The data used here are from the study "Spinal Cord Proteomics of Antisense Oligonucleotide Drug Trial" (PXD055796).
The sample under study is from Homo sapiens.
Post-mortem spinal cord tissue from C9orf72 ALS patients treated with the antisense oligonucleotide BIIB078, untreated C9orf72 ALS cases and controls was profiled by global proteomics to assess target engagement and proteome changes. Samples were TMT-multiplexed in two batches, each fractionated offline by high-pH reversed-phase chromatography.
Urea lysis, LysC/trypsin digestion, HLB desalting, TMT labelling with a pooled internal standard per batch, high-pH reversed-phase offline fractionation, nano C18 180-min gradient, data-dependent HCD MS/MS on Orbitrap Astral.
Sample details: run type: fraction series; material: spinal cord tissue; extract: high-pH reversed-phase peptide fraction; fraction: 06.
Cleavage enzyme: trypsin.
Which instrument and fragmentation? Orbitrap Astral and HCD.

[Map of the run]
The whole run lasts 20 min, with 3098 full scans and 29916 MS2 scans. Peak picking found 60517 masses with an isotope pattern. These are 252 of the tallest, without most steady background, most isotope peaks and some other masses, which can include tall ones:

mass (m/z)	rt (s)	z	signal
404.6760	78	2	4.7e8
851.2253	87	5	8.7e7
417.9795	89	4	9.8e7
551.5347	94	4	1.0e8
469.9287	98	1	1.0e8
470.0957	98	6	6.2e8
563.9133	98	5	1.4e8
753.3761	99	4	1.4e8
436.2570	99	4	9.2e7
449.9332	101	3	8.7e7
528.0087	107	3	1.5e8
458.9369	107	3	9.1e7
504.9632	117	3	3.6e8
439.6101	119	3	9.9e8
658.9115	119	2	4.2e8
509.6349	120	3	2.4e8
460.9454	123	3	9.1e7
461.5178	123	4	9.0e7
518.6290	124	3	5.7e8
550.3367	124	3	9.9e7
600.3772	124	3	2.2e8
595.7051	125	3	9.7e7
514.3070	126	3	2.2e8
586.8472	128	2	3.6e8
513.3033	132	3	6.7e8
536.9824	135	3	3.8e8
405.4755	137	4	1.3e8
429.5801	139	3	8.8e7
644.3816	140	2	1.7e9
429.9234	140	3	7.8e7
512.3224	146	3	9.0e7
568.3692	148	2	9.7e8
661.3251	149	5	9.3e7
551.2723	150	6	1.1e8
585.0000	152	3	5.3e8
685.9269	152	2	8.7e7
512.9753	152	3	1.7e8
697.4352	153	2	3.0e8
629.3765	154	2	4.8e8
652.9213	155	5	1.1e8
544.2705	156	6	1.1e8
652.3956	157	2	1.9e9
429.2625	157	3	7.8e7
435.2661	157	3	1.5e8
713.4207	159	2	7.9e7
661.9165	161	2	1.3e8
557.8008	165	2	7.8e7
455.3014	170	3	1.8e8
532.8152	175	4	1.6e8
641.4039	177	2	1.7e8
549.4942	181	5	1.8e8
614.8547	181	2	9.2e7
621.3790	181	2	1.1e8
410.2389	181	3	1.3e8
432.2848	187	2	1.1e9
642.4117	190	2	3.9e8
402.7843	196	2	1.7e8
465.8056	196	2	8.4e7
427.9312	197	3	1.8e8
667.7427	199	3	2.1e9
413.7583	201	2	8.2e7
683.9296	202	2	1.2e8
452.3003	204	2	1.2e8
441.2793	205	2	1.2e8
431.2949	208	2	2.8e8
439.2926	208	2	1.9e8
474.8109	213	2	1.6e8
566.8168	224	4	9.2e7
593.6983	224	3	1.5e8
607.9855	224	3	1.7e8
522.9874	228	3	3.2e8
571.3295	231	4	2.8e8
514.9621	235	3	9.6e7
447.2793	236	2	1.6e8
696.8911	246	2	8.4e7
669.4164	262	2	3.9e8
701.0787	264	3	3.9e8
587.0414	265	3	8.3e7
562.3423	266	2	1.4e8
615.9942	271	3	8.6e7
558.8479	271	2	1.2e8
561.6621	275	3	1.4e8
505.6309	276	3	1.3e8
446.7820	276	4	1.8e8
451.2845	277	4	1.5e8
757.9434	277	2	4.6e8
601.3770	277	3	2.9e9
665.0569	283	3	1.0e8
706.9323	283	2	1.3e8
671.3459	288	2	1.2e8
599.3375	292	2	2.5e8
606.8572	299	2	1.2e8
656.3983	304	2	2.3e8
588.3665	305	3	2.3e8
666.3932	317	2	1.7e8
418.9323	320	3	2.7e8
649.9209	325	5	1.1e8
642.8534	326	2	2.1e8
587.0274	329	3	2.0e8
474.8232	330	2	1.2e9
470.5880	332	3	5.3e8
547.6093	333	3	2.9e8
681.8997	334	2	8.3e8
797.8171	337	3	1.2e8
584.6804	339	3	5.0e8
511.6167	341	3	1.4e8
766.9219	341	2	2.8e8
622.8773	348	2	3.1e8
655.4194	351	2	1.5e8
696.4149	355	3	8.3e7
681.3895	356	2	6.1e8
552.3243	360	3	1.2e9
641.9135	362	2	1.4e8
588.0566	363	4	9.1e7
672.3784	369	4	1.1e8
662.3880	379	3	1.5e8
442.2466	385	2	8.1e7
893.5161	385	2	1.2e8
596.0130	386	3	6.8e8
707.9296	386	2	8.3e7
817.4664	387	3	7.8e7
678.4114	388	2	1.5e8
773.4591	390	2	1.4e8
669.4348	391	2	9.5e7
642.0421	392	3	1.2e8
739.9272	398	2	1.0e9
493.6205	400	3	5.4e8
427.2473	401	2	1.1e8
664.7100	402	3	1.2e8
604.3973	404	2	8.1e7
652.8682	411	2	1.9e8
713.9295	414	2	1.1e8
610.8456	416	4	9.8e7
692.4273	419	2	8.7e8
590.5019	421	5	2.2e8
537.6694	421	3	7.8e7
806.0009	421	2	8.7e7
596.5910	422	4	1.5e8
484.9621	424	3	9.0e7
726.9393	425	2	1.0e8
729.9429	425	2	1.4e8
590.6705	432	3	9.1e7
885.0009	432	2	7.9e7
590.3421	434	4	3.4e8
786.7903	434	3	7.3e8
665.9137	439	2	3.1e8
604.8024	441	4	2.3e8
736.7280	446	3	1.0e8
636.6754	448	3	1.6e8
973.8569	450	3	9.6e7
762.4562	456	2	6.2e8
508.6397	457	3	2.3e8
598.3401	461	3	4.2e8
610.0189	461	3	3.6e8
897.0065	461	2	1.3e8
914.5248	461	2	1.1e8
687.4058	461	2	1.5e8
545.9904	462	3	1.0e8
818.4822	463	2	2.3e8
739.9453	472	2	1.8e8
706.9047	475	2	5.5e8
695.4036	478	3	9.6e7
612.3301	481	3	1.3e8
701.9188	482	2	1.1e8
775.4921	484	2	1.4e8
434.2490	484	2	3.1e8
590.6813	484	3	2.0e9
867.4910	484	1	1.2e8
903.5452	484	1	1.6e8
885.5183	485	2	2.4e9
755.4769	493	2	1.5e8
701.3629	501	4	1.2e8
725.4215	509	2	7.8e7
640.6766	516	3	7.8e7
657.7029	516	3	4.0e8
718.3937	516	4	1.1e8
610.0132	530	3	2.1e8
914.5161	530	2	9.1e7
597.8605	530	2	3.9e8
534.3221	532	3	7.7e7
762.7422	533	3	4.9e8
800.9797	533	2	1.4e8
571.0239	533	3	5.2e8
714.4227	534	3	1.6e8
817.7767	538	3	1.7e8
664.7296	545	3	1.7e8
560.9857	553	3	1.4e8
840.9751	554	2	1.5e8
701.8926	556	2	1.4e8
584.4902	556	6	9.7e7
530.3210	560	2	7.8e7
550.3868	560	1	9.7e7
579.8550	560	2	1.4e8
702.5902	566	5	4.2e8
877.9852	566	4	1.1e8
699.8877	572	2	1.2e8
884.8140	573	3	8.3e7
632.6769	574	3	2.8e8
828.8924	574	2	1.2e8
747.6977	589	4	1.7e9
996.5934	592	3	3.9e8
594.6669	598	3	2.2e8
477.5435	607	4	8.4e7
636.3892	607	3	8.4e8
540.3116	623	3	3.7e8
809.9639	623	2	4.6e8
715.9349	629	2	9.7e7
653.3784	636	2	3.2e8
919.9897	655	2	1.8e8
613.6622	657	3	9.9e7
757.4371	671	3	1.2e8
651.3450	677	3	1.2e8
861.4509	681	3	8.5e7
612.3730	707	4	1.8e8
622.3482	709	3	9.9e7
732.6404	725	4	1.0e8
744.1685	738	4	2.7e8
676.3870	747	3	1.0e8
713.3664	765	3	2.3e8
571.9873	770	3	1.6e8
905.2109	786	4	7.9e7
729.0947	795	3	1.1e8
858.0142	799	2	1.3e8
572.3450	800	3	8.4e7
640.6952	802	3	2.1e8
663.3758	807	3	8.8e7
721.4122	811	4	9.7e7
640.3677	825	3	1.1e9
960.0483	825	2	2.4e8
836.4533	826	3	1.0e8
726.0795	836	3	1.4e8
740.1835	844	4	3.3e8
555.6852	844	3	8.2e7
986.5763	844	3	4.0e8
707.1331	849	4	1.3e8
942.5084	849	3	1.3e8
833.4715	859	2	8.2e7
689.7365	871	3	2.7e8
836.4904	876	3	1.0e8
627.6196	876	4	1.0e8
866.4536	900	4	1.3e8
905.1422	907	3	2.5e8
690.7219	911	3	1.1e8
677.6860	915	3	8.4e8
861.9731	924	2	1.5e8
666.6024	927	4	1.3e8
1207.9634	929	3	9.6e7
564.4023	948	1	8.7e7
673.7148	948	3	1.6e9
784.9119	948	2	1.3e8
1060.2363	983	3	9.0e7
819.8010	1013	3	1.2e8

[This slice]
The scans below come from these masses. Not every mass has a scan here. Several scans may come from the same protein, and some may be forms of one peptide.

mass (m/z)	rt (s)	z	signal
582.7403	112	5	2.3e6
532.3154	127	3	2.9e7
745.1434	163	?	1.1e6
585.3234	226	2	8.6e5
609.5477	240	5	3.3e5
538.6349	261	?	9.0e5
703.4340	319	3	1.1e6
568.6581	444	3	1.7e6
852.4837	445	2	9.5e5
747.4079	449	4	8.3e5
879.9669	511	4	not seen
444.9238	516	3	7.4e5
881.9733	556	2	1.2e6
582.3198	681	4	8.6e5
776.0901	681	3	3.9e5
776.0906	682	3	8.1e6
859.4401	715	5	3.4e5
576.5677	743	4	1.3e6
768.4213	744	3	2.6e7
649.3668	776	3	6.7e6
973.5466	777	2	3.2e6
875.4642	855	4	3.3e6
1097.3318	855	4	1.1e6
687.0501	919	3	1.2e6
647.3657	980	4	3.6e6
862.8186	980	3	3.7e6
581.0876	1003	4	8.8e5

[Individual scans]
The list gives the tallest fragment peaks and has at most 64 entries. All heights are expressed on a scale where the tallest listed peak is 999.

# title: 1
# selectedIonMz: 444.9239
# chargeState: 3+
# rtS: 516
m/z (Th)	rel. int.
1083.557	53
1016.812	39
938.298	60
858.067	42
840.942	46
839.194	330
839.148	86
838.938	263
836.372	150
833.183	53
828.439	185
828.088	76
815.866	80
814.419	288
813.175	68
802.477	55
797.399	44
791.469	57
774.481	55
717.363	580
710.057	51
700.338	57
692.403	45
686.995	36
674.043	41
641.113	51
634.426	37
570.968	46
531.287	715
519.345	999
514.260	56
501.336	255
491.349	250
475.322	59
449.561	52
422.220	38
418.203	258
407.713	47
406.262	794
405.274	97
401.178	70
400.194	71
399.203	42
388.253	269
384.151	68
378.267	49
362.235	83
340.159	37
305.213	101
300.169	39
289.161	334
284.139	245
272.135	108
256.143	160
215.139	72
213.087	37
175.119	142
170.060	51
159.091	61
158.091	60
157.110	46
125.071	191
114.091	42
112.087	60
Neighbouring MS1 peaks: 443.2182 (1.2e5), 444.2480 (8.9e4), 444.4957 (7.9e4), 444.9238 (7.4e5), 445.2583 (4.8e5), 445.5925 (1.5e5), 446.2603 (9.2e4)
Peak annotations:
ion	m/z
y1 +R	175.119
y2 +N	289.161
y3 +E	418.203
y4 +L	531.287
y5 +W	717.363
y6 +P	814.419
y6²⁺	407.713
b1 +[+304.2071]-T	406.262
b2 +I	519.345
b4 +PW	802.477
y1-H2O	157.110
y1-NH3	158.091
y2-NH3	272.135
y3-H2O	400.194
y3-NH3	401.178
y4-NH3	514.260
y5-NH3	700.338
y6-NH3	797.399
y6-NH3²⁺	399.203
b2-H2O	501.336
a1	378.267
a2	491.349
a4	774.481
int(PW-CO)	256.143
int(PW)	284.139
int(WL)	300.169
immonium R-NH3	112.087
immonium W	159.091
cleaved tag	305.213
Possible peptides: {"[+304.2071]-TIPWLENR": "99%"}
From: Alpha-actinin-1 (ACTN1, P12814) (or a close relative)

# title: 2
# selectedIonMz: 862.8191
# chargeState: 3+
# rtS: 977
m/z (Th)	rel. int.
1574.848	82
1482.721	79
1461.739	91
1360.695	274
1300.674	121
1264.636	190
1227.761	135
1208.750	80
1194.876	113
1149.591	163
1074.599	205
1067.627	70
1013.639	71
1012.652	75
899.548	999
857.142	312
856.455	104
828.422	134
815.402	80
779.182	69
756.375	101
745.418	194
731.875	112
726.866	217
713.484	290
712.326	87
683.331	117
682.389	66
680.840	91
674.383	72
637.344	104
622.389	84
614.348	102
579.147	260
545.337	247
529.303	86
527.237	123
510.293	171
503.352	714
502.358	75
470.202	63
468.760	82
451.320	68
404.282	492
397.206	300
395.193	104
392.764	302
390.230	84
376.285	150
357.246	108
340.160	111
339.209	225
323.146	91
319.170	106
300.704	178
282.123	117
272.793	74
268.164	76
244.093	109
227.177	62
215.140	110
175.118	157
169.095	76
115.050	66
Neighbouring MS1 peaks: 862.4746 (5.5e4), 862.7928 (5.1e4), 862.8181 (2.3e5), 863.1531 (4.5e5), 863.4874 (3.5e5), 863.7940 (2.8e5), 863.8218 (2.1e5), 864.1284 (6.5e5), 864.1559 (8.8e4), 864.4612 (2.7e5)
Peak annotations:
ion	m/z
y1 +R	175.118
y3 +SG	319.170
y5 +LL	545.337
y6 +E	674.383
y7 +A	745.418
y10 +QFE	1149.591
y12 +PN	1360.695
y12²⁺	680.840
y13 +T	1461.739
y14 +I	1574.848
b1 +[+304.2071]-V	404.282
b2 +V	503.352
b4 +PL	713.484
b6 +AD	899.548
b7 +I	1012.652
y8-H2O	856.455
b9-H2O	1208.750
a1	376.285
p-NH3³⁺	857.142
int(IT)	215.140
int(II)	227.177
int(PNQ)	340.160
int(PLAD)	397.206
int(PLADI)	510.293
Possible peptides: {"[+304.2071]-VVPLADIITPNQFEAELLSGR": "99%"}
From: Pyridoxal kinase (PDXK, O00764)

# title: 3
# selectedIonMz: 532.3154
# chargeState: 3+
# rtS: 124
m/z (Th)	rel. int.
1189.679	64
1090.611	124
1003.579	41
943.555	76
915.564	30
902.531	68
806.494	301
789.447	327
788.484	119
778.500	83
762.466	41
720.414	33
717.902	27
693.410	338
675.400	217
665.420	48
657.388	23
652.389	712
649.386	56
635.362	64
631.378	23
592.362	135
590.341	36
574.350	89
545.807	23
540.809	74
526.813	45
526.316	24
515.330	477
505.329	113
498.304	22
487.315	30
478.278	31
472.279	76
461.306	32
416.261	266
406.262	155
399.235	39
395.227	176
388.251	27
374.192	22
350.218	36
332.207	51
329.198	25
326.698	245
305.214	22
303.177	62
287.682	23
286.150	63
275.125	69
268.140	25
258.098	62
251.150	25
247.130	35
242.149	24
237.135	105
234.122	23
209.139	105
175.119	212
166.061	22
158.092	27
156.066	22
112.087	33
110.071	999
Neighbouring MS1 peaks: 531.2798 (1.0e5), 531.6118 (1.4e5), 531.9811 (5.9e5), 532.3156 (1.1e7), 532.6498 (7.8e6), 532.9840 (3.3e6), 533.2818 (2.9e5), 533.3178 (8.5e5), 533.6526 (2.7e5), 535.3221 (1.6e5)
Peak annotations:
ion	m/z
y1 +R	175.119
y2 +Q	303.177
y3 +L	416.261
y4 +V	515.330
y5 +H	652.389
y5²⁺	326.698
y6 +H	789.447
y6²⁺	395.227
y7 +L	902.531
y8 +T	1003.579
y9 +S	1090.611
y9²⁺	545.807
y10 +V	1189.679
b1 +[+304.2071]-T	406.262
b2 +V	505.329
b3 +S	592.362
b4 +T	693.410
b5 +L	806.494
b6 +H	943.555
b6²⁺	472.279
b7²⁺ +H	540.809
b8²⁺ +V	590.341
y1-NH3	158.092
y2-NH3	286.150
y3-NH3	399.235
y4-NH3	498.304
y5-NH3	635.362
b2-H2O	487.315
b3-H2O	574.350
b4-H2O	675.400
b5-H2O	788.484
a5	778.500
a6	915.564
p-H2O³⁺	526.316
int(HV-CO)	209.139
int(HV)	237.135
int(LQ)	242.149
int(HH-CO)	247.130
int(LH)	251.150
int(HH)	275.125
int(HVL)	350.218
int(HHV)	374.192
int(HVLQ)	478.278
immonium H	110.071
immonium R-NH3	112.087
cleaved tag	305.214
Possible peptides: {"[+304.2071]-TVSTLHHVLQR": "99%"}
From: Pyridoxal kinase (PDXK, O00764)

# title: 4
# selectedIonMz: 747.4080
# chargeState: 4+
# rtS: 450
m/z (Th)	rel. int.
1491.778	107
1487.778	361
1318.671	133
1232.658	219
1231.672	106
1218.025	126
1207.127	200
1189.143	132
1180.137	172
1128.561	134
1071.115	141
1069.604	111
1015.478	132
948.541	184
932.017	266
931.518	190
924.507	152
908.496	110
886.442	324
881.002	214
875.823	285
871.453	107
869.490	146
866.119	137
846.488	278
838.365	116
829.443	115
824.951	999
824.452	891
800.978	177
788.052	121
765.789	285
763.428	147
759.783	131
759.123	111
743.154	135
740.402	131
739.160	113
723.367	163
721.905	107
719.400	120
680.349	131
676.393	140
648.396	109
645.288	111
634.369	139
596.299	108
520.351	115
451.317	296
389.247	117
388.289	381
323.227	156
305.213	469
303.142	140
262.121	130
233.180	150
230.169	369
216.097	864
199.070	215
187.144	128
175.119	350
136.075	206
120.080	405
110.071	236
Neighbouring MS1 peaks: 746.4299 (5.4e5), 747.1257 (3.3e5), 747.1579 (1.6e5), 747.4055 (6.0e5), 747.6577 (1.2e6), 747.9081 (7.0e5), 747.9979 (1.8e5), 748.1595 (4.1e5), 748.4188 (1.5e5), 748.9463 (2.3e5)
Peak annotations:
ion	m/z
y1 +R	175.119
y6	723.367
y7 +Y	886.442
y8 +E	1015.478
y9 +L	1128.561
y11²⁺ +SK[+304.2071]	824.452
y12²⁺ +I	881.002
y13²⁺ +T	931.518
y16³⁺ +NEK[+304.2071]	846.488
y18³⁺ +FS	924.507
b2 +TN	216.097
b17³⁺	871.453
b2-NH3	199.070
p-NH3⁴⁺	743.154
int(NEK[+304.2071])	676.393
int(SNEK[+304.2071])	763.428
immonium F	120.080
immonium Y	136.075
cleaved tag	305.213
y11²⁺ M+1	824.951
y13²⁺ M+1	932.017
Possible peptides: {"TNFSNEK[+304.2071]TISK[+304.2071]LEYSNFSIR": "99%"}
From: Acylphosphatase-2 (ACYP2, P14621)

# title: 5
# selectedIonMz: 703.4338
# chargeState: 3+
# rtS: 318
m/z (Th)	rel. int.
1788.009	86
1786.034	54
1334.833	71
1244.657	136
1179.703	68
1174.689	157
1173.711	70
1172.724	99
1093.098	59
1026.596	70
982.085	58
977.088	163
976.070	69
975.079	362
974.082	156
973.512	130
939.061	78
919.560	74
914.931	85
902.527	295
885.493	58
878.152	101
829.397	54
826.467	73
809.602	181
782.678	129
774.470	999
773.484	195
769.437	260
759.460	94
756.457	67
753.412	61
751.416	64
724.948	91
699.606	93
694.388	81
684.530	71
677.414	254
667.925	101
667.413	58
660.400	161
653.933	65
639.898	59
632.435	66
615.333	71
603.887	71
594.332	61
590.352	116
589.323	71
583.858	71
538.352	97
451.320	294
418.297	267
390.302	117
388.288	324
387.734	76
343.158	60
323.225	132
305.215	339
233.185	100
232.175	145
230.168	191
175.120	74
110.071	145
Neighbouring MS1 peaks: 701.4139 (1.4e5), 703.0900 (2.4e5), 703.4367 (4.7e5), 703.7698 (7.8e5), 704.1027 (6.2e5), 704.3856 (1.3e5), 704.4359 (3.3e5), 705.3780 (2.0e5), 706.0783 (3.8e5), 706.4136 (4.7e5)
Peak annotations:
ion	m/z
y1 +K[+304.2071]	451.320
y3 +PE	677.414
y4 +P	774.470
y4²⁺	387.734
y5²⁺ +K[+304.2071]	603.887
y7²⁺ +LE	724.948
b1 +[+304.2071]-L	418.297
b3 +NQ	660.400
b4 +L	773.484
b5 +E	902.527
b6 +K[+304.2071]	1334.833
b6²⁺	667.925
b4-NH3	756.457
b5-NH3	885.493
a1	390.302
cleaved tag	305.215
Possible peptides: {"[+304.2071]-LNQLEK[+304.2071]PPEK[+304.2071]": "99%"}
From: Actin-associated protein FAM107A (FAM107A, O95990)

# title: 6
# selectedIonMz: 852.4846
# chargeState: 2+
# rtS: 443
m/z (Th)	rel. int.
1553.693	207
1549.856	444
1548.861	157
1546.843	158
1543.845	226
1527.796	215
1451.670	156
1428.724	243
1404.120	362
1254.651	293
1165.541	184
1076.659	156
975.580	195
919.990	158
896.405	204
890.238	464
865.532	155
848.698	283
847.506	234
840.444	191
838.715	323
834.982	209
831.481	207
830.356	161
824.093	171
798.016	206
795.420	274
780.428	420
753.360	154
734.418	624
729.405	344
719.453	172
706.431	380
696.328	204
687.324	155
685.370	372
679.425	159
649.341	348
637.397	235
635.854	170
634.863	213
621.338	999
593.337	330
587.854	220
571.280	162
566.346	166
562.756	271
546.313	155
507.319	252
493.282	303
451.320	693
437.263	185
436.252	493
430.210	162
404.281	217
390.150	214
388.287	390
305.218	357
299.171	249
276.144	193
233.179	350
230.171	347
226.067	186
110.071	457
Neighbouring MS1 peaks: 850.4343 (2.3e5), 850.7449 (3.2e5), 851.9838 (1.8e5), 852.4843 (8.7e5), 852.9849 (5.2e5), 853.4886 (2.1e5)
Peak annotations:
ion	m/z
y1 +K[+304.2071]	451.320
y2 +D	566.346
y3 +Y	729.405
y8²⁺	634.863
b1 +[+304.2071]-M	436.252
b2 +G	493.282
b3 +Q	621.338
b4 +I	734.418
b5 +I	847.506
b6 +Q	975.580
y4-NH3	840.444
a3	593.337
int(GQI)	299.171
Possible peptides: {"[+304.2071]-MGQIIQYDK[+304.2071]": "99%"}
From: Probable E3 ubiquitin-protein ligase HERC4 (HERC4, Q5GLZ8)

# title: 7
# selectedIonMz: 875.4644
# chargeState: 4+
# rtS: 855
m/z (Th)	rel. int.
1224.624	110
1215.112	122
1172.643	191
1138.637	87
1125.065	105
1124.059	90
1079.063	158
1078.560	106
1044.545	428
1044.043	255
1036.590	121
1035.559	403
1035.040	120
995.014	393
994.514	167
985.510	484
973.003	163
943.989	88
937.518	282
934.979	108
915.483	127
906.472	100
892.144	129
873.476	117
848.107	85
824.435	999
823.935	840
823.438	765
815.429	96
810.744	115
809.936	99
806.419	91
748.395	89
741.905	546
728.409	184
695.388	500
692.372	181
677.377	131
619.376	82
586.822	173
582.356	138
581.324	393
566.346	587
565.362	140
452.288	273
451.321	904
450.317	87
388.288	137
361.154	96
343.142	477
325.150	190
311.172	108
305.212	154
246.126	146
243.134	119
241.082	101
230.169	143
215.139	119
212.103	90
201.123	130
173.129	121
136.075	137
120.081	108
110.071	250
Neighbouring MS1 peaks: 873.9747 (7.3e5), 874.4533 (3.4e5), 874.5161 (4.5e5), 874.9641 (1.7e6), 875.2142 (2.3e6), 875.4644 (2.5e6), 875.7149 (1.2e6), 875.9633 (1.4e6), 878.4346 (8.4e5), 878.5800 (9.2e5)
Peak annotations:
ion	m/z
y1 +K[+304.2071]	451.321
y2 +D	566.346
y3 +E	695.388
y4 +E	824.435
y5 +L	937.518
b1 +[+304.2071]-F	452.288
b2 +E	581.324
b7	1172.643
b7²⁺	586.822
b9²⁺ +PN	692.372
b10²⁺ +V	741.905
b11²⁺ +Y	823.438
b13²⁺ +PS	915.483
b14²⁺ +G	943.989
b15²⁺ +T	994.514
b16²⁺ +V	1044.043
b17²⁺ +C[+57.0215]	1124.059
y3-H2O	677.377
y4-H2O	806.419
b13-H2O²⁺	906.472
b14-H2O²⁺	934.979
b15-H2O²⁺	985.510
b16-H2O²⁺	1035.040
b19-H2O²⁺	1215.112
int(TV-CO)	173.129
int(TV)	201.123
int(PN)	212.103
int(LE-CO)	215.139
int(LE)	243.134
int(PNV)	311.172
int(TVC[+57.0215]-H2O)	343.142
int(TVC[+57.0215])	361.154
immonium H	110.071
immonium F	120.081
immonium Y	136.075
cleaved tag	305.212
b11²⁺ M+1	823.935
b15²⁺ M+1	995.014
b16²⁺ M+1	1044.545
Possible peptides: {"[+304.2071]-FEPPLFHPNVYPSGTVC[+57.0215]LSILEEDK[+304.2071] picked at isotope +2": "99%"}
From: SUMO-conjugating enzyme UBC9 (UBE2I, P63279)

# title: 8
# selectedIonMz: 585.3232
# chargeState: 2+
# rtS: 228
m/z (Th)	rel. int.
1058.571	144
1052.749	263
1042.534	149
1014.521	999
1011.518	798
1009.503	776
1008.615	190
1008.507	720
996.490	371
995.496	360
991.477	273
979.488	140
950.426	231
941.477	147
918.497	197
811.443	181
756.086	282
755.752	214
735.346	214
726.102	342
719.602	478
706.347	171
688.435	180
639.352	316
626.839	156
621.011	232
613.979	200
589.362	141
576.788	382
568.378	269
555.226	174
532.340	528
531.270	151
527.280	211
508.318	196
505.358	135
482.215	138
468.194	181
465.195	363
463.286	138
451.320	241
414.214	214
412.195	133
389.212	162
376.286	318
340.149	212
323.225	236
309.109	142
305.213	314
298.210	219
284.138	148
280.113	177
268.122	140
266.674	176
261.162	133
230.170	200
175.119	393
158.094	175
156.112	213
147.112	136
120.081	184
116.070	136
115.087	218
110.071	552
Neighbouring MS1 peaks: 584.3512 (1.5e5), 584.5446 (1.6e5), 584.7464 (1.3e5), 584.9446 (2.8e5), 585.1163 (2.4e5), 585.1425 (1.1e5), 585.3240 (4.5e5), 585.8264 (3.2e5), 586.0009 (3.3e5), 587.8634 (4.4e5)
Peak annotations:
ion	m/z
y1 +R	175.119
y3 +C[+57.0215]F	482.215
b2 +[+304.2071]-VQ	532.340
b3 +G	589.362
b4 +V	688.435
y1-NH3	158.094
y3-NH3	465.195
a1	376.286
immonium F	120.081
cleaved tag	305.213
Possible peptides: {"[+304.2071]-VQGVC[+57.0215]FR": "80%"}
From: Acylphosphatase-2 (ACYP2, P14621), if the peptide is right

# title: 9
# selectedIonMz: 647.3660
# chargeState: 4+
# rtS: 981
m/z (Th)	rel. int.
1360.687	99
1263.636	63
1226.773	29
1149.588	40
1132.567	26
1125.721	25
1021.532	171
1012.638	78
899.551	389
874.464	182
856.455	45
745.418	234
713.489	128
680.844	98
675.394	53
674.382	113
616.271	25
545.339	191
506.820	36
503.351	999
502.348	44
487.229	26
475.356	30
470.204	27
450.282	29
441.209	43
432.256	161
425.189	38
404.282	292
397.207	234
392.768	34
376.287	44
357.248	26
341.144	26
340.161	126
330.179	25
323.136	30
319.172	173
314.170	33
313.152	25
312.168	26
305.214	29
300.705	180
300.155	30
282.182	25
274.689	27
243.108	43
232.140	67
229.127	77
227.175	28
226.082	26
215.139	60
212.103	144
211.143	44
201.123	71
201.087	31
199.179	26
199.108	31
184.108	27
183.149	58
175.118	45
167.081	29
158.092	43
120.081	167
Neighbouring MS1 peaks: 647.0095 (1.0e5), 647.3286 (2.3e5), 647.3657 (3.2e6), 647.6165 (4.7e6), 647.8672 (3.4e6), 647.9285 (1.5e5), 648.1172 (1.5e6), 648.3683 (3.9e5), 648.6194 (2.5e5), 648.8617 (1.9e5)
The same neutral mass as scan 2, in a different charge state and at about the same time. Shared peaks include scan 2's y1, y3, y5, y6, y7, y10, y12 and y12²⁺.
Peak annotations:
ion	m/z
y1 +R	175.118
y2 +G	232.140
y3 +S	319.172
y4 +L	432.256
y5 +L	545.339
y6 +E	674.382
y7 +A	745.418
y8 +E	874.464
y9 +F	1021.532
y10 +Q	1149.588
y11 +N	1263.636
y12 +P	1360.687
y12²⁺	680.844
b1 +[+304.2071]-V	404.282
b2 +V	503.351
b4 +PL	713.489
b6 +AD	899.551
b7 +I	1012.638
b8 +I	1125.721
b9 +T	1226.773
y1-NH3	158.092
y8-H2O	856.455
y10-NH3	1132.567
a1	376.287
a2	475.356
int(PL-CO)	183.149
int(PN-CO)	184.108
int(TP)	199.108
int(II-CO)	199.179
int(EA)	201.087
int(LS)	201.123
int(PL)	211.143
int(PN)	212.103
int(IT)	215.139
int(II)	227.175
int(NQ)	243.108
int(PLA)	282.182
int(LAD)	300.155
int(TPN)	313.152
int(AEL)	314.170
int(PNQ)	340.161
int(PLAD)	397.207
int(TPNQ)	441.209
int(PNQF)	487.229
int(PNQFE)	616.271
immonium F	120.081
cleaved tag	305.214
Possible peptides: {"[+304.2071]-VVPLADIITPNQFEAELLSGR": "99%"}
From: Pyridoxal kinase (PDXK, O00764)

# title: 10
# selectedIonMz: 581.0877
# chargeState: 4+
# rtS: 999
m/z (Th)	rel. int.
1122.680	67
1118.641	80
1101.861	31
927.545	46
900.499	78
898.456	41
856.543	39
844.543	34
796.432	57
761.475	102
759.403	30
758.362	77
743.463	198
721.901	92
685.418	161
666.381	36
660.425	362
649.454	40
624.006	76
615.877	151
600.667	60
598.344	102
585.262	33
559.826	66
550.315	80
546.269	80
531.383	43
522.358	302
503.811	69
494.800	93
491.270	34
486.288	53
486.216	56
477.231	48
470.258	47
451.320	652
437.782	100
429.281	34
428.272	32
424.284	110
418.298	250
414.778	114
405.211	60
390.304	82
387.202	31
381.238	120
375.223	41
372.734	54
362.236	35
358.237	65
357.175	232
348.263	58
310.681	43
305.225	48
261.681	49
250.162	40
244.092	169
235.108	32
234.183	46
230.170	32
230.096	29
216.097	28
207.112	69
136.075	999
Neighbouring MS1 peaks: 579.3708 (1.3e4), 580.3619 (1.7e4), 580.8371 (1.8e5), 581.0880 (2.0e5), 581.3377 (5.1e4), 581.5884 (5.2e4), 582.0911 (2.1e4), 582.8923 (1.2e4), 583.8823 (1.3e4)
Peak annotations:
ion	m/z
y1 +K[+304.2071]	451.320
y2 +A	522.358
y2²⁺	261.681
y3 +Y	685.418
y5 +LE	927.545
y8²⁺ +QLY	666.381
b1 +[+304.2071]-L	418.298
b2 +L	531.383
b3 +E	660.425
b4 +T	761.475
b4-H2O	743.463
b5-H2O	856.543
a1	390.304
int(YA-CO)	207.112
int(DQ-CO)	216.097
int(YA)	235.108
int(DQ)	244.092
int(IDQ)	357.175
int(QLY)	405.211
int(IDQL)	470.258
int(LEYA)	477.231
immonium Y	136.075
Possible peptides: {"[+304.2071]-LLETIDQLYLEYAK[+304.2071] picked at isotope +1": "99%"}
From: Alpha-actinin-1 (ACTN1, P12814)

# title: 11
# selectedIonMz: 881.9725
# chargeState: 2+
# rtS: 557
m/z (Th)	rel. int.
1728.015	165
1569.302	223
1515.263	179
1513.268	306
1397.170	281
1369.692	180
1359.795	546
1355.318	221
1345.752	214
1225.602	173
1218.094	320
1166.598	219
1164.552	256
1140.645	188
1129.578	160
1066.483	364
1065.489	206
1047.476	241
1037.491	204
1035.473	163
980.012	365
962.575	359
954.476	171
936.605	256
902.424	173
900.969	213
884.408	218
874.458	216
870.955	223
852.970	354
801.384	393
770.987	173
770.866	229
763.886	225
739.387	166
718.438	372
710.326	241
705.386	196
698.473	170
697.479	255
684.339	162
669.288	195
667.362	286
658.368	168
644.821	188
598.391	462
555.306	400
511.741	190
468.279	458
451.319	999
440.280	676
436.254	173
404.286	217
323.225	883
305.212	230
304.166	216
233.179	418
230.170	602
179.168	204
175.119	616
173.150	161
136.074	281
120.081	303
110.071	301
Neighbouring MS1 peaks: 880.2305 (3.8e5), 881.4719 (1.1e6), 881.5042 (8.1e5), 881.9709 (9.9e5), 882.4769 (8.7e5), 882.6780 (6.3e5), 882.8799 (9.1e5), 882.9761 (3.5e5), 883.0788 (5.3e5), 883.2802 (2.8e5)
Peak annotations:
ion	m/z
y1 +K[+304.2071]	451.319
y2 +F	598.391
b1 +[+304.2071]-Y	468.279
b2 +S	555.306
b4 +MD	801.384
b5 +T	902.424
b6 +Y	1065.489
b7 +V	1164.552
b5-H2O	884.408
b6-H2O	1047.476
a1	440.280
a3	658.368
a6	1037.491
immonium F	120.081
immonium Y	136.074
cleaved tag	305.212
b6 M+1	1066.483
Possible peptides: {"[+304.2071]-YSMDTYVFK[+304.2071] picked at isotope +1": "99%"}
From: Ubiquitin-conjugating enzyme E2 variant 3 (UEVLD, Q8IX04)

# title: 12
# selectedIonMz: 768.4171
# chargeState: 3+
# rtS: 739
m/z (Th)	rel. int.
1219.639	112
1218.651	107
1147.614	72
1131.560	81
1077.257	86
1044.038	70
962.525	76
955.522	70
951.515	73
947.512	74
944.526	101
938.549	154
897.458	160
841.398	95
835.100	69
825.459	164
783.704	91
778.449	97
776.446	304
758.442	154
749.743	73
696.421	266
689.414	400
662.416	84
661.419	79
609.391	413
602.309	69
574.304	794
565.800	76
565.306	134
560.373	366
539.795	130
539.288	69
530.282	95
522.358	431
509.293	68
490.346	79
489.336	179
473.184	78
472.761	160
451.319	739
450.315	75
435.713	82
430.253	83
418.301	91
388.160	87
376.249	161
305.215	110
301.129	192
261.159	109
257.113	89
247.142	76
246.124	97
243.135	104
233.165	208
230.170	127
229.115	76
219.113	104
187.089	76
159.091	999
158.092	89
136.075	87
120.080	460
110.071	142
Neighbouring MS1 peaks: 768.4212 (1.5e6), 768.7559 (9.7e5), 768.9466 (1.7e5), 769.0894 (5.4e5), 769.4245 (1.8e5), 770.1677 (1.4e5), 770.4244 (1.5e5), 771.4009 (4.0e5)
Peak annotations:
ion	m/z
y1 +K[+304.2071]	451.319
y2 +A	522.358
y3 +S	609.391
y4 +S	696.421
y5 +E	825.459
y6 +L	938.549
b1 +[+304.2071]-A	376.249
b2 +L	489.336
b3 +A	560.373
b4 +E	689.414
b5 +S	776.446
b6 +W	962.525
b8 +NA	1147.614
b9 +A	1218.651
b5-H2O	758.442
b6-H2O	944.526
a4	661.419
int(AF)	219.113
int(FL-CO)	233.165
int(LE)	243.135
int(FL)	261.159
int(WN)	301.129
int(SWN)	388.160
immonium F	120.080
immonium W	159.091
cleaved tag	305.215
Possible peptides: {"[+304.2071]-ALAESWNAAFLESSAK[+304.2071]": "99%"}
From: GTP-binding protein Rheb (RHEB, Q15382)

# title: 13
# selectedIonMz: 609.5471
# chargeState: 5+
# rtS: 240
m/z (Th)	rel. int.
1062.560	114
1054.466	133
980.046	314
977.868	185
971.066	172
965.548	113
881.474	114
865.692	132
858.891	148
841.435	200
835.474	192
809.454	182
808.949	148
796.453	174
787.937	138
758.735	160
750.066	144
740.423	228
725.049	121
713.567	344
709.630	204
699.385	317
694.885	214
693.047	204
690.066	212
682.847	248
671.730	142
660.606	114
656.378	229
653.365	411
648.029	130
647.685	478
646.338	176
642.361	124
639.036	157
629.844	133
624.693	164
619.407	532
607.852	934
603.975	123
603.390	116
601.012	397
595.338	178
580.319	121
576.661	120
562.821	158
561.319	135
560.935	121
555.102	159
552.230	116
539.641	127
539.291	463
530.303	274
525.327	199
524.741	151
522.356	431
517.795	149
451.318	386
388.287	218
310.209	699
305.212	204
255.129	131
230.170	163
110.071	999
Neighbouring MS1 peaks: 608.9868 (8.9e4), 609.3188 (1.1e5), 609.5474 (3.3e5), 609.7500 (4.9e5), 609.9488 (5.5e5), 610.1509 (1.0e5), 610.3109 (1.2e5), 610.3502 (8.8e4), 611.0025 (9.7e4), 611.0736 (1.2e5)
Peak annotations:
ion	m/z
y1 +K[+304.2071]	451.318
y2 +A	522.356
y3 +P	619.407
y3²⁺	310.209
y5 +SE	835.474
b5²⁺	607.852
b6²⁺ +P	656.378
b8²⁺ +PA	740.423
b9²⁺ +H	808.949
b9³⁺	539.641
b11³⁺ +IA	601.012
b12³⁺ +A	624.693
b13²⁺ +S	980.046
b14³⁺ +H	699.385
y13-H2O²⁺	809.454
immonium H	110.071
cleaved tag	305.212
Possible peptides: {"[+304.2071]-SFENK[+304.2071]PPAHIAASHLSEPAK[+304.2071]": "99%"}
From: Tight junction protein 1 (TJP1, Q07157)

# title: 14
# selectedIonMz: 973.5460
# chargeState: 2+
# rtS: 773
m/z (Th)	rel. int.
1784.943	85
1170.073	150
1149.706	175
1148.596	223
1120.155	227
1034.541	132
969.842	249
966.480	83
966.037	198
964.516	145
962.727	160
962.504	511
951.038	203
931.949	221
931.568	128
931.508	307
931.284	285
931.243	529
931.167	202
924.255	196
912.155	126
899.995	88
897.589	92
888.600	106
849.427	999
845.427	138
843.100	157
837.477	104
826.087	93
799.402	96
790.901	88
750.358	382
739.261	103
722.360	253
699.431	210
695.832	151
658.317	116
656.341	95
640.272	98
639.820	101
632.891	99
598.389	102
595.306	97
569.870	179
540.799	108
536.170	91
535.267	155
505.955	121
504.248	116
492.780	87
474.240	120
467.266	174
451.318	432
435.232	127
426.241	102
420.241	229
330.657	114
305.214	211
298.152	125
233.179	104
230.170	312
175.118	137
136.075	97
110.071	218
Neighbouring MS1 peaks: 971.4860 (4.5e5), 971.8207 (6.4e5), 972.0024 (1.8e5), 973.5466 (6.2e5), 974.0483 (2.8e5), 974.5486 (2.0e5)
Peak annotations:
ion	m/z
y1 +K[+304.2071]	451.318
y2 +F	598.389
y3 +T	699.431
b1 +[+304.2071]-D	420.241
b2 +D	535.267
b5 +GSA	750.358
b6 +V	849.427
b7 +I	962.504
b8 +W	1148.596
a5	722.360
cleaved tag	305.214
Possible peptides: {"[+304.2071]-DDGSAVIWVTFK[+304.2071]": "99%"}
From: Coactosin-like protein (COTL1, Q14019)

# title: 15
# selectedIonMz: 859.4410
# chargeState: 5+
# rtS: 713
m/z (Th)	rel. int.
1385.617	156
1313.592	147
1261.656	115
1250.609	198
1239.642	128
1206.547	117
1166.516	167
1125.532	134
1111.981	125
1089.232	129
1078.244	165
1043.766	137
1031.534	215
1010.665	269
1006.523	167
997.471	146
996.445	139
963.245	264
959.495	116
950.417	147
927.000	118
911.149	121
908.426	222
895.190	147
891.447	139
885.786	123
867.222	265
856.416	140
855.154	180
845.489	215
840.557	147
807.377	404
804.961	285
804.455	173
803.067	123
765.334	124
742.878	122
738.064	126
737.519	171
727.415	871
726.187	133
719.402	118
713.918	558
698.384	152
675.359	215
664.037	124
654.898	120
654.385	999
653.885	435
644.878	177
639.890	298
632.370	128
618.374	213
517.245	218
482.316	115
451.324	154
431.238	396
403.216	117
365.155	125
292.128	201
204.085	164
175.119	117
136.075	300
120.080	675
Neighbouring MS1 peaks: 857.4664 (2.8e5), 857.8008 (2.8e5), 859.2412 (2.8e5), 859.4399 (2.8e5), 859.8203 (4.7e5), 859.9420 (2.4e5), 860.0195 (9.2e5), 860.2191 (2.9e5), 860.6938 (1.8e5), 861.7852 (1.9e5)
Peak annotations: -
Possible peptides: unknown

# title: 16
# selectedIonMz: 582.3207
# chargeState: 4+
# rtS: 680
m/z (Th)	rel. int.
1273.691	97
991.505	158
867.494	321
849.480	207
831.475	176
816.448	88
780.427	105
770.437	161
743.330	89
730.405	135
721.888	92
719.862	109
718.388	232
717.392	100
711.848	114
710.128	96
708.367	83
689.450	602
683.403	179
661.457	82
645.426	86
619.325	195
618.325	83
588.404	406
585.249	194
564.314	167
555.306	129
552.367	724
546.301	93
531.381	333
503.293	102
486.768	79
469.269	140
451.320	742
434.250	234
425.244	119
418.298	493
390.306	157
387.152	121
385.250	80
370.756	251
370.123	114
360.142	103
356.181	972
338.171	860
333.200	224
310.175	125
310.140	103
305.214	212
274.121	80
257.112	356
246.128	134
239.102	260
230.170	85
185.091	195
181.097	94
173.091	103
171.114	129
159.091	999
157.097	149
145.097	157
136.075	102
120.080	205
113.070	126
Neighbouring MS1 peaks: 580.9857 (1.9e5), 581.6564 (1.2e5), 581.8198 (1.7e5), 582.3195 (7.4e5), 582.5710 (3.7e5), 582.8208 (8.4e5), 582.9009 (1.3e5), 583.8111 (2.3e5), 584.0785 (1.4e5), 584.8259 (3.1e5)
Peak annotations:
ion	m/z
y1 +K[+304.2071]	451.320
y2 +T	552.367
y3 +M	683.403
y4 +S	770.437
y5 +P	867.494
y5²⁺	434.250
b1 +[+304.2071]-L	418.298
b2 +L	531.381
b3 +G	588.404
b4 +T	689.450
b9	1273.691
y3-H2O²⁺	333.200
y5-H2O	849.480
y5-H2O²⁺	425.244
y9-NH3²⁺	711.848
a1	390.306
a4	661.457
int(PS-CO)	157.097
int(LG)	171.114
int(PS)	185.091
int(TEE)	360.142
int(EEQ)	387.152
int(PTEEQ)	585.249
immonium W	159.091
cleaved tag	305.214
Possible peptides: {"[+304.2071]-LLGTPTEEQWPSMTK[+304.2071]": "99%"}
From: Cyclin-dependent kinase 5 (CDK5, Q00535)

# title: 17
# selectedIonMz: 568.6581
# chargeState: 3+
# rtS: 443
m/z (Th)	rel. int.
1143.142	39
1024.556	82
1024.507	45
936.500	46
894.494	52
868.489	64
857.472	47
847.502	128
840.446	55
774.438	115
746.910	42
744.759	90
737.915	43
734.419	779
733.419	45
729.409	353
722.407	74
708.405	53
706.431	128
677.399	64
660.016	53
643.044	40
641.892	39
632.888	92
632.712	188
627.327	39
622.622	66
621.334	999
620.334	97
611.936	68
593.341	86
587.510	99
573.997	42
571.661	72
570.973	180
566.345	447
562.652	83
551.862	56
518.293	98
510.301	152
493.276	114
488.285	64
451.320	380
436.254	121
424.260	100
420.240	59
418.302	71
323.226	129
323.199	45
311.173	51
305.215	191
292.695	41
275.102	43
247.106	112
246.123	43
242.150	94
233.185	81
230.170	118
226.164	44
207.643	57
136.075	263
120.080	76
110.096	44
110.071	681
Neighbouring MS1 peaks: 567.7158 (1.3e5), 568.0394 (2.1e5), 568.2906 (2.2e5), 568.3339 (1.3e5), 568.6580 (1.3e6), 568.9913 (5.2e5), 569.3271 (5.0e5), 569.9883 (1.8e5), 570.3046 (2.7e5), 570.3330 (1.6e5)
The same neutral mass as scan 6, in a different charge state and at about the same time. Shared peaks include that scan's b1, b2, b3, b4, b5, y1, y2 and y3.
Peak annotations:
ion	m/z
y1 +K[+304.2071]	451.320
y1²⁺	226.164
y2 +D	566.345
y3 +Y	729.409
y4 +Q	857.472
b1 +[+304.2071]-M	436.254
b2 +G	493.276
b3 +Q	621.334
b4 +I	734.419
b5 +I	847.502
y4-NH3	840.446
a3	593.341
p-H2O³⁺	562.652
int(QI)	242.150
immonium Y	136.075
cleaved tag	305.215
Possible peptides: {"[+304.2071]-MGQIIQYDK[+304.2071]": "99%"}
From: Probable E3 ubiquitin-protein ligase HERC4 (HERC4, Q5GLZ8)

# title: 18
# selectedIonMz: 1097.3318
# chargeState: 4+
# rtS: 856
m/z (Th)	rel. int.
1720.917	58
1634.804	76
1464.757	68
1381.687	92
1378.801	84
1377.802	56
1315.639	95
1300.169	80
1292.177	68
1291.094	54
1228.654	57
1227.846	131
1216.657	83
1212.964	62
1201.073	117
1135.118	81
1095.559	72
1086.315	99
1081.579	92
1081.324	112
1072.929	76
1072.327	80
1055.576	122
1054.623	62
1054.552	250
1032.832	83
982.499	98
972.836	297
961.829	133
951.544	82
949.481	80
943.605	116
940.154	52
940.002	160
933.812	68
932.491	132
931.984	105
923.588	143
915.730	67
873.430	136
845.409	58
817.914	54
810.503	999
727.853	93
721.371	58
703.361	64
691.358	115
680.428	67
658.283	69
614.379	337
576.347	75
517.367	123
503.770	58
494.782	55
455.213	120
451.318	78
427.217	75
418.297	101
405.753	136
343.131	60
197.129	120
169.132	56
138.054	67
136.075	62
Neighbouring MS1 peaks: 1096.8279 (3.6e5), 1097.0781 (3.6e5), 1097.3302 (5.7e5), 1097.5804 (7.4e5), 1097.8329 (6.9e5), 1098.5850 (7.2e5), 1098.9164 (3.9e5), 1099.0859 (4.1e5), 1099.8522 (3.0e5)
Peak annotations:
ion	m/z
y1 +K[+304.2071]	451.318
y2 +Y	614.379
y4 +PV	810.503
y4²⁺	405.753
y5 +L	923.588
y7²⁺ +DL	576.347
y9 +PE	1377.802
b1 +[+304.2071]-L	418.297
b2 +V	517.367
b3 +Y	680.428
b6 +VC[+57.0215]D	1054.552
b14²⁺	1135.118
b18²⁺	1300.169
y18-NH3²⁺	1201.073
int(PEDL)	455.213
immonium Y	136.075
y9 M+1	1378.801
Possible peptides: {"[+304.2071]-LVYVC[+57.0215]DPVLGDK[+304.2071]WDGEGSM[+15.9949]YVPEDLLPVYK[+304.2071] picked at isotope +1": "85%"}
From: Pyridoxal kinase (PDXK, O00764)

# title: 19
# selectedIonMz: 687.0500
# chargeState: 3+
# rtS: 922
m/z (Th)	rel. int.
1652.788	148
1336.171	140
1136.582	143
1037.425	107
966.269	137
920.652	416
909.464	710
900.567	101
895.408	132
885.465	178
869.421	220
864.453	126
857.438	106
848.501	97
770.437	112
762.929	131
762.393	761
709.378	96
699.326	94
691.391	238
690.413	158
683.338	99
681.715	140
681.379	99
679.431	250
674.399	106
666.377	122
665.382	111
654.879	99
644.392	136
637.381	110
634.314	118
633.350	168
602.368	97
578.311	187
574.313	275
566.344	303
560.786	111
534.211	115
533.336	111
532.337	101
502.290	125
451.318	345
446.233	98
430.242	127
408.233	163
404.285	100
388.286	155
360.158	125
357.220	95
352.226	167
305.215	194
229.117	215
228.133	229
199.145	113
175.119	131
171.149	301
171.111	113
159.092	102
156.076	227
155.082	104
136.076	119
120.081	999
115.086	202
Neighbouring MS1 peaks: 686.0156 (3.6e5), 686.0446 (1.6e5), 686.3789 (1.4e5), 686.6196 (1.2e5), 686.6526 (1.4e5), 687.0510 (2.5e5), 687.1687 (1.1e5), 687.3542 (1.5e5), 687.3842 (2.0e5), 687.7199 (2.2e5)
Peak annotations:
ion	m/z
y1 +K[+304.2071]	451.318
y2 +D	566.344
y3 +L	679.431
b1 +[+304.2071]-V	404.285
b3 +DN	633.350
b4 +E	762.393
b5 +F	909.464
b7 +LN	1136.582
p-NH3³⁺	681.379
immonium F	120.081
cleaved tag	305.215
p-NH3³⁺ M+1	681.715
Possible peptides: {"[+304.2071]-VDNEFLNMLLDK[+304.2071]": "99%"}
From: SURP and G-patch domain-containing protein 2 (SUGP2, Q8IX01)

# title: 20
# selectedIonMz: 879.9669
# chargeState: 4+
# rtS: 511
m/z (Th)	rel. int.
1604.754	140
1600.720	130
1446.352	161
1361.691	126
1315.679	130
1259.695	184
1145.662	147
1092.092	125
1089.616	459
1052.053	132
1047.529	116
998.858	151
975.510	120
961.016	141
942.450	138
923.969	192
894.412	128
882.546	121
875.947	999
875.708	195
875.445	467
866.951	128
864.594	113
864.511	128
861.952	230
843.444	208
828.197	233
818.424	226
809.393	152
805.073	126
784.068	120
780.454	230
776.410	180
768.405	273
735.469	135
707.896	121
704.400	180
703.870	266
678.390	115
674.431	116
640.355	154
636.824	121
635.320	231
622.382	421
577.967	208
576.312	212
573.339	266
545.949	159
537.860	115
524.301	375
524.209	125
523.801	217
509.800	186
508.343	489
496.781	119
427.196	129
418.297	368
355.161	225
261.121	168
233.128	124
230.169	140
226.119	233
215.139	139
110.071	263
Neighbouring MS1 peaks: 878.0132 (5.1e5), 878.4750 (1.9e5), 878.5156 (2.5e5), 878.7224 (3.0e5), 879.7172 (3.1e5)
Peak annotations:
ion	m/z
y2 +GK[+304.2071]	508.343
y3 +N	622.382
y4 +I	735.469
y5 +E	864.511
y6²⁺ +Q	496.781
y7 +P	1089.616
b1 +[+304.2071]-I	418.297
b6²⁺	523.801
b7 +V	1145.662
b7²⁺	573.339
b8 +N	1259.695
b9²⁺ +M[+15.9949]	703.870
b12²⁺ +AGT	818.424
b13²⁺ +N	875.445
b14²⁺ +P	923.969
b16-NH3²⁺	1047.529
int(PQE)	355.161
immonium H	110.071
b6²⁺ M+1	524.301
b13²⁺ M+1	875.947
Possible peptides: {"[+304.2071]-IVQTYHVNM[+15.9949]AGTNPYTTITPQEINGK[+304.2071] picked at isotope +2": "99%"}
From: Alpha-actinin-1 (ACTN1, P12814)

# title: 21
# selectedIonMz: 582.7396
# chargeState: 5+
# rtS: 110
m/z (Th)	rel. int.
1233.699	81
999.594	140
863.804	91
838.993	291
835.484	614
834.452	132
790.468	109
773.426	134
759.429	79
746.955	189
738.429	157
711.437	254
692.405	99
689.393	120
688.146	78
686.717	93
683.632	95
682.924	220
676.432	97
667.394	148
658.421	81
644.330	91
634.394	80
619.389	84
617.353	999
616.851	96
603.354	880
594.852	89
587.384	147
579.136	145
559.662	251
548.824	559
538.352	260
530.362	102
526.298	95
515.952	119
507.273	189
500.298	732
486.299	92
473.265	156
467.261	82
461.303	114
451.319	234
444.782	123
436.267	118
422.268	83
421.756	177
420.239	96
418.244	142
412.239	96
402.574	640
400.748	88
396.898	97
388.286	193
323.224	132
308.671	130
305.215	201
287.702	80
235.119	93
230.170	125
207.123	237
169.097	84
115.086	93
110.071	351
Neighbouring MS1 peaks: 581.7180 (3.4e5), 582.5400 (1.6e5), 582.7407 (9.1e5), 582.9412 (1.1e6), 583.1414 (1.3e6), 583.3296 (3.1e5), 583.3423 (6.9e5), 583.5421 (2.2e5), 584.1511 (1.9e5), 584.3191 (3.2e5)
Peak annotations:
ion	m/z
y1 +K[+304.2071]	451.319
y2 +S	538.352
y3 +E	667.394
y4 +A	738.429
y5 +P	835.484
y5²⁺	418.244
y6²⁺ +K[+304.2071]	634.394
y7²⁺ +P	682.924
y8²⁺ +G	711.437
y9²⁺ +A	746.955
y10²⁺ +S	790.468
y11²⁺ +P	838.993
y11³⁺	559.662
b2²⁺ +[+304.2071]-LR	287.702
b4²⁺ +PE	400.748
b5²⁺ +A	436.267
b6 +Q	999.594
b6²⁺	500.298
b7²⁺ +P	548.824
b8 +H	1233.699
b8²⁺	617.353
b10³⁺ +PS	473.265
b12²⁺ +AG	773.426
b12³⁺	515.952
b14³⁺ +PK[+304.2071]	692.405
p-H2O⁵⁺	579.136
int(PA)	169.097
int(PH-CO)	207.123
int(PH)	235.119
int(PK[+304.2071])	530.362
int(GPK[+304.2071])	587.384
int(AGPK[+304.2071])	658.421
immonium H	110.071
cleaved tag	305.215
Possible peptides: {"[+304.2071]-LRPEAQPHPSAGPK[+304.2071]PAESK[+304.2071]": "99%"}
From: Tight junction protein 1 (TJP1, Q07157)

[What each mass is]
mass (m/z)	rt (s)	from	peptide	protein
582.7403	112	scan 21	[+304.2071]-LRPEAQPHPSAGPK[+304.2071]PAESK[+304.2071]	TJP1
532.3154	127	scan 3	[+304.2071]-TVSTLHHVLQR	PDXK
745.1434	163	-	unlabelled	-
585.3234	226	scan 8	[+304.2071]-VQGVC[+57.0215]FR (uncertain)	ACYP2, if the peptide is right
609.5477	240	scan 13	[+304.2071]-SFENK[+304.2071]PPAHIAASHLSEPAK[+304.2071]	TJP1
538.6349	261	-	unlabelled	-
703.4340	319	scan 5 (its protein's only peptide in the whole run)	[+304.2071]-LNQLEK[+304.2071]PPEK[+304.2071]	FAM107A (rests on one peptide)
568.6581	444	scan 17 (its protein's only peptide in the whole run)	[+304.2071]-MGQIIQYDK[+304.2071]	HERC4 (rests on one peptide)
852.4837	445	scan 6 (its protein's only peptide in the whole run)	[+304.2071]-MGQIIQYDK[+304.2071]	HERC4 (rests on one peptide)
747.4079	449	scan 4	TNFSNEK[+304.2071]TISK[+304.2071]LEYSNFSIR	ACYP2
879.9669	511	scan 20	[+304.2071]-IVQTYHVNM[+15.9949]AGTNPYTTITPQEINGK[+304.2071] picked at isotope +2	ACTN1
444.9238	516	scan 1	[+304.2071]-TIPWLENR	ACTN1 (or a close relative)
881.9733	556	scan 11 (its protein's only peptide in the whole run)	[+304.2071]-YSMDTYVFK[+304.2071] picked at isotope +1	UEVLD (rests on one peptide)
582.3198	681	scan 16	[+304.2071]-LLGTPTEEQWPSMTK[+304.2071]	CDK5
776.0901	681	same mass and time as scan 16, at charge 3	[+304.2071]-LLGTPTEEQWPSMTK[+304.2071]	CDK5
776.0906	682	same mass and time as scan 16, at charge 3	[+304.2071]-LLGTPTEEQWPSMTK[+304.2071]	CDK5
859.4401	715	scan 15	unlabelled	-
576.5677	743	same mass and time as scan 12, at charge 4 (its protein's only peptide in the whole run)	[+304.2071]-ALAESWNAAFLESSAK[+304.2071]	RHEB (rests on one peptide)
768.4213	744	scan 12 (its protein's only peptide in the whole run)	[+304.2071]-ALAESWNAAFLESSAK[+304.2071]	RHEB (rests on one peptide)
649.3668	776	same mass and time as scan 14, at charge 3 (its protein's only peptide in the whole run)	[+304.2071]-DDGSAVIWVTFK[+304.2071]	COTL1 (rests on one peptide)
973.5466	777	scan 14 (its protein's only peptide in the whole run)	[+304.2071]-DDGSAVIWVTFK[+304.2071]	COTL1 (rests on one peptide)
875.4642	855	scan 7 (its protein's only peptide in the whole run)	[+304.2071]-FEPPLFHPNVYPSGTVC[+57.0215]LSILEEDK[+304.2071] picked at isotope +2	UBE2I (rests on one peptide)
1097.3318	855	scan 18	[+304.2071]-LVYVC[+57.0215]DPVLGDK[+304.2071]WDGEGSM[+15.9949]YVPEDLLPVYK[+304.2071] picked at isotope +1	PDXK
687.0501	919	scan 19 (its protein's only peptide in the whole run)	[+304.2071]-VDNEFLNMLLDK[+304.2071]	SUGP2 (rests on one peptide)
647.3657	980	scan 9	[+304.2071]-VVPLADIITPNQFEAELLSGR	PDXK
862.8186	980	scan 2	[+304.2071]-VVPLADIITPNQFEAELLSGR	PDXK
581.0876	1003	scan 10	[+304.2071]-LLETIDQLYLEYAK[+304.2071] picked at isotope +1	ACTN1

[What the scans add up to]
- Scans 1, 10 and 20: 3 peptides of Alpha-actinin-1 (ACTN1, P12814). These scans cover residues 293-300, 503-516 and 578-603 of its 892 residues. 1 of the peptides could also come from a close relative.
- Scans 2, 3, 9 and 18: 3 peptides of Pyridoxal kinase (PDXK, O00764). These scans cover residues 108-137, 140-160 and 259-269 of its 312 residues.
- Scans 13 and 21: 2 peptides of Tight junction protein 1 (TJP1, Q07157). These scans cover residues 1171-1189 and 1366-1385 of its 1748 residues.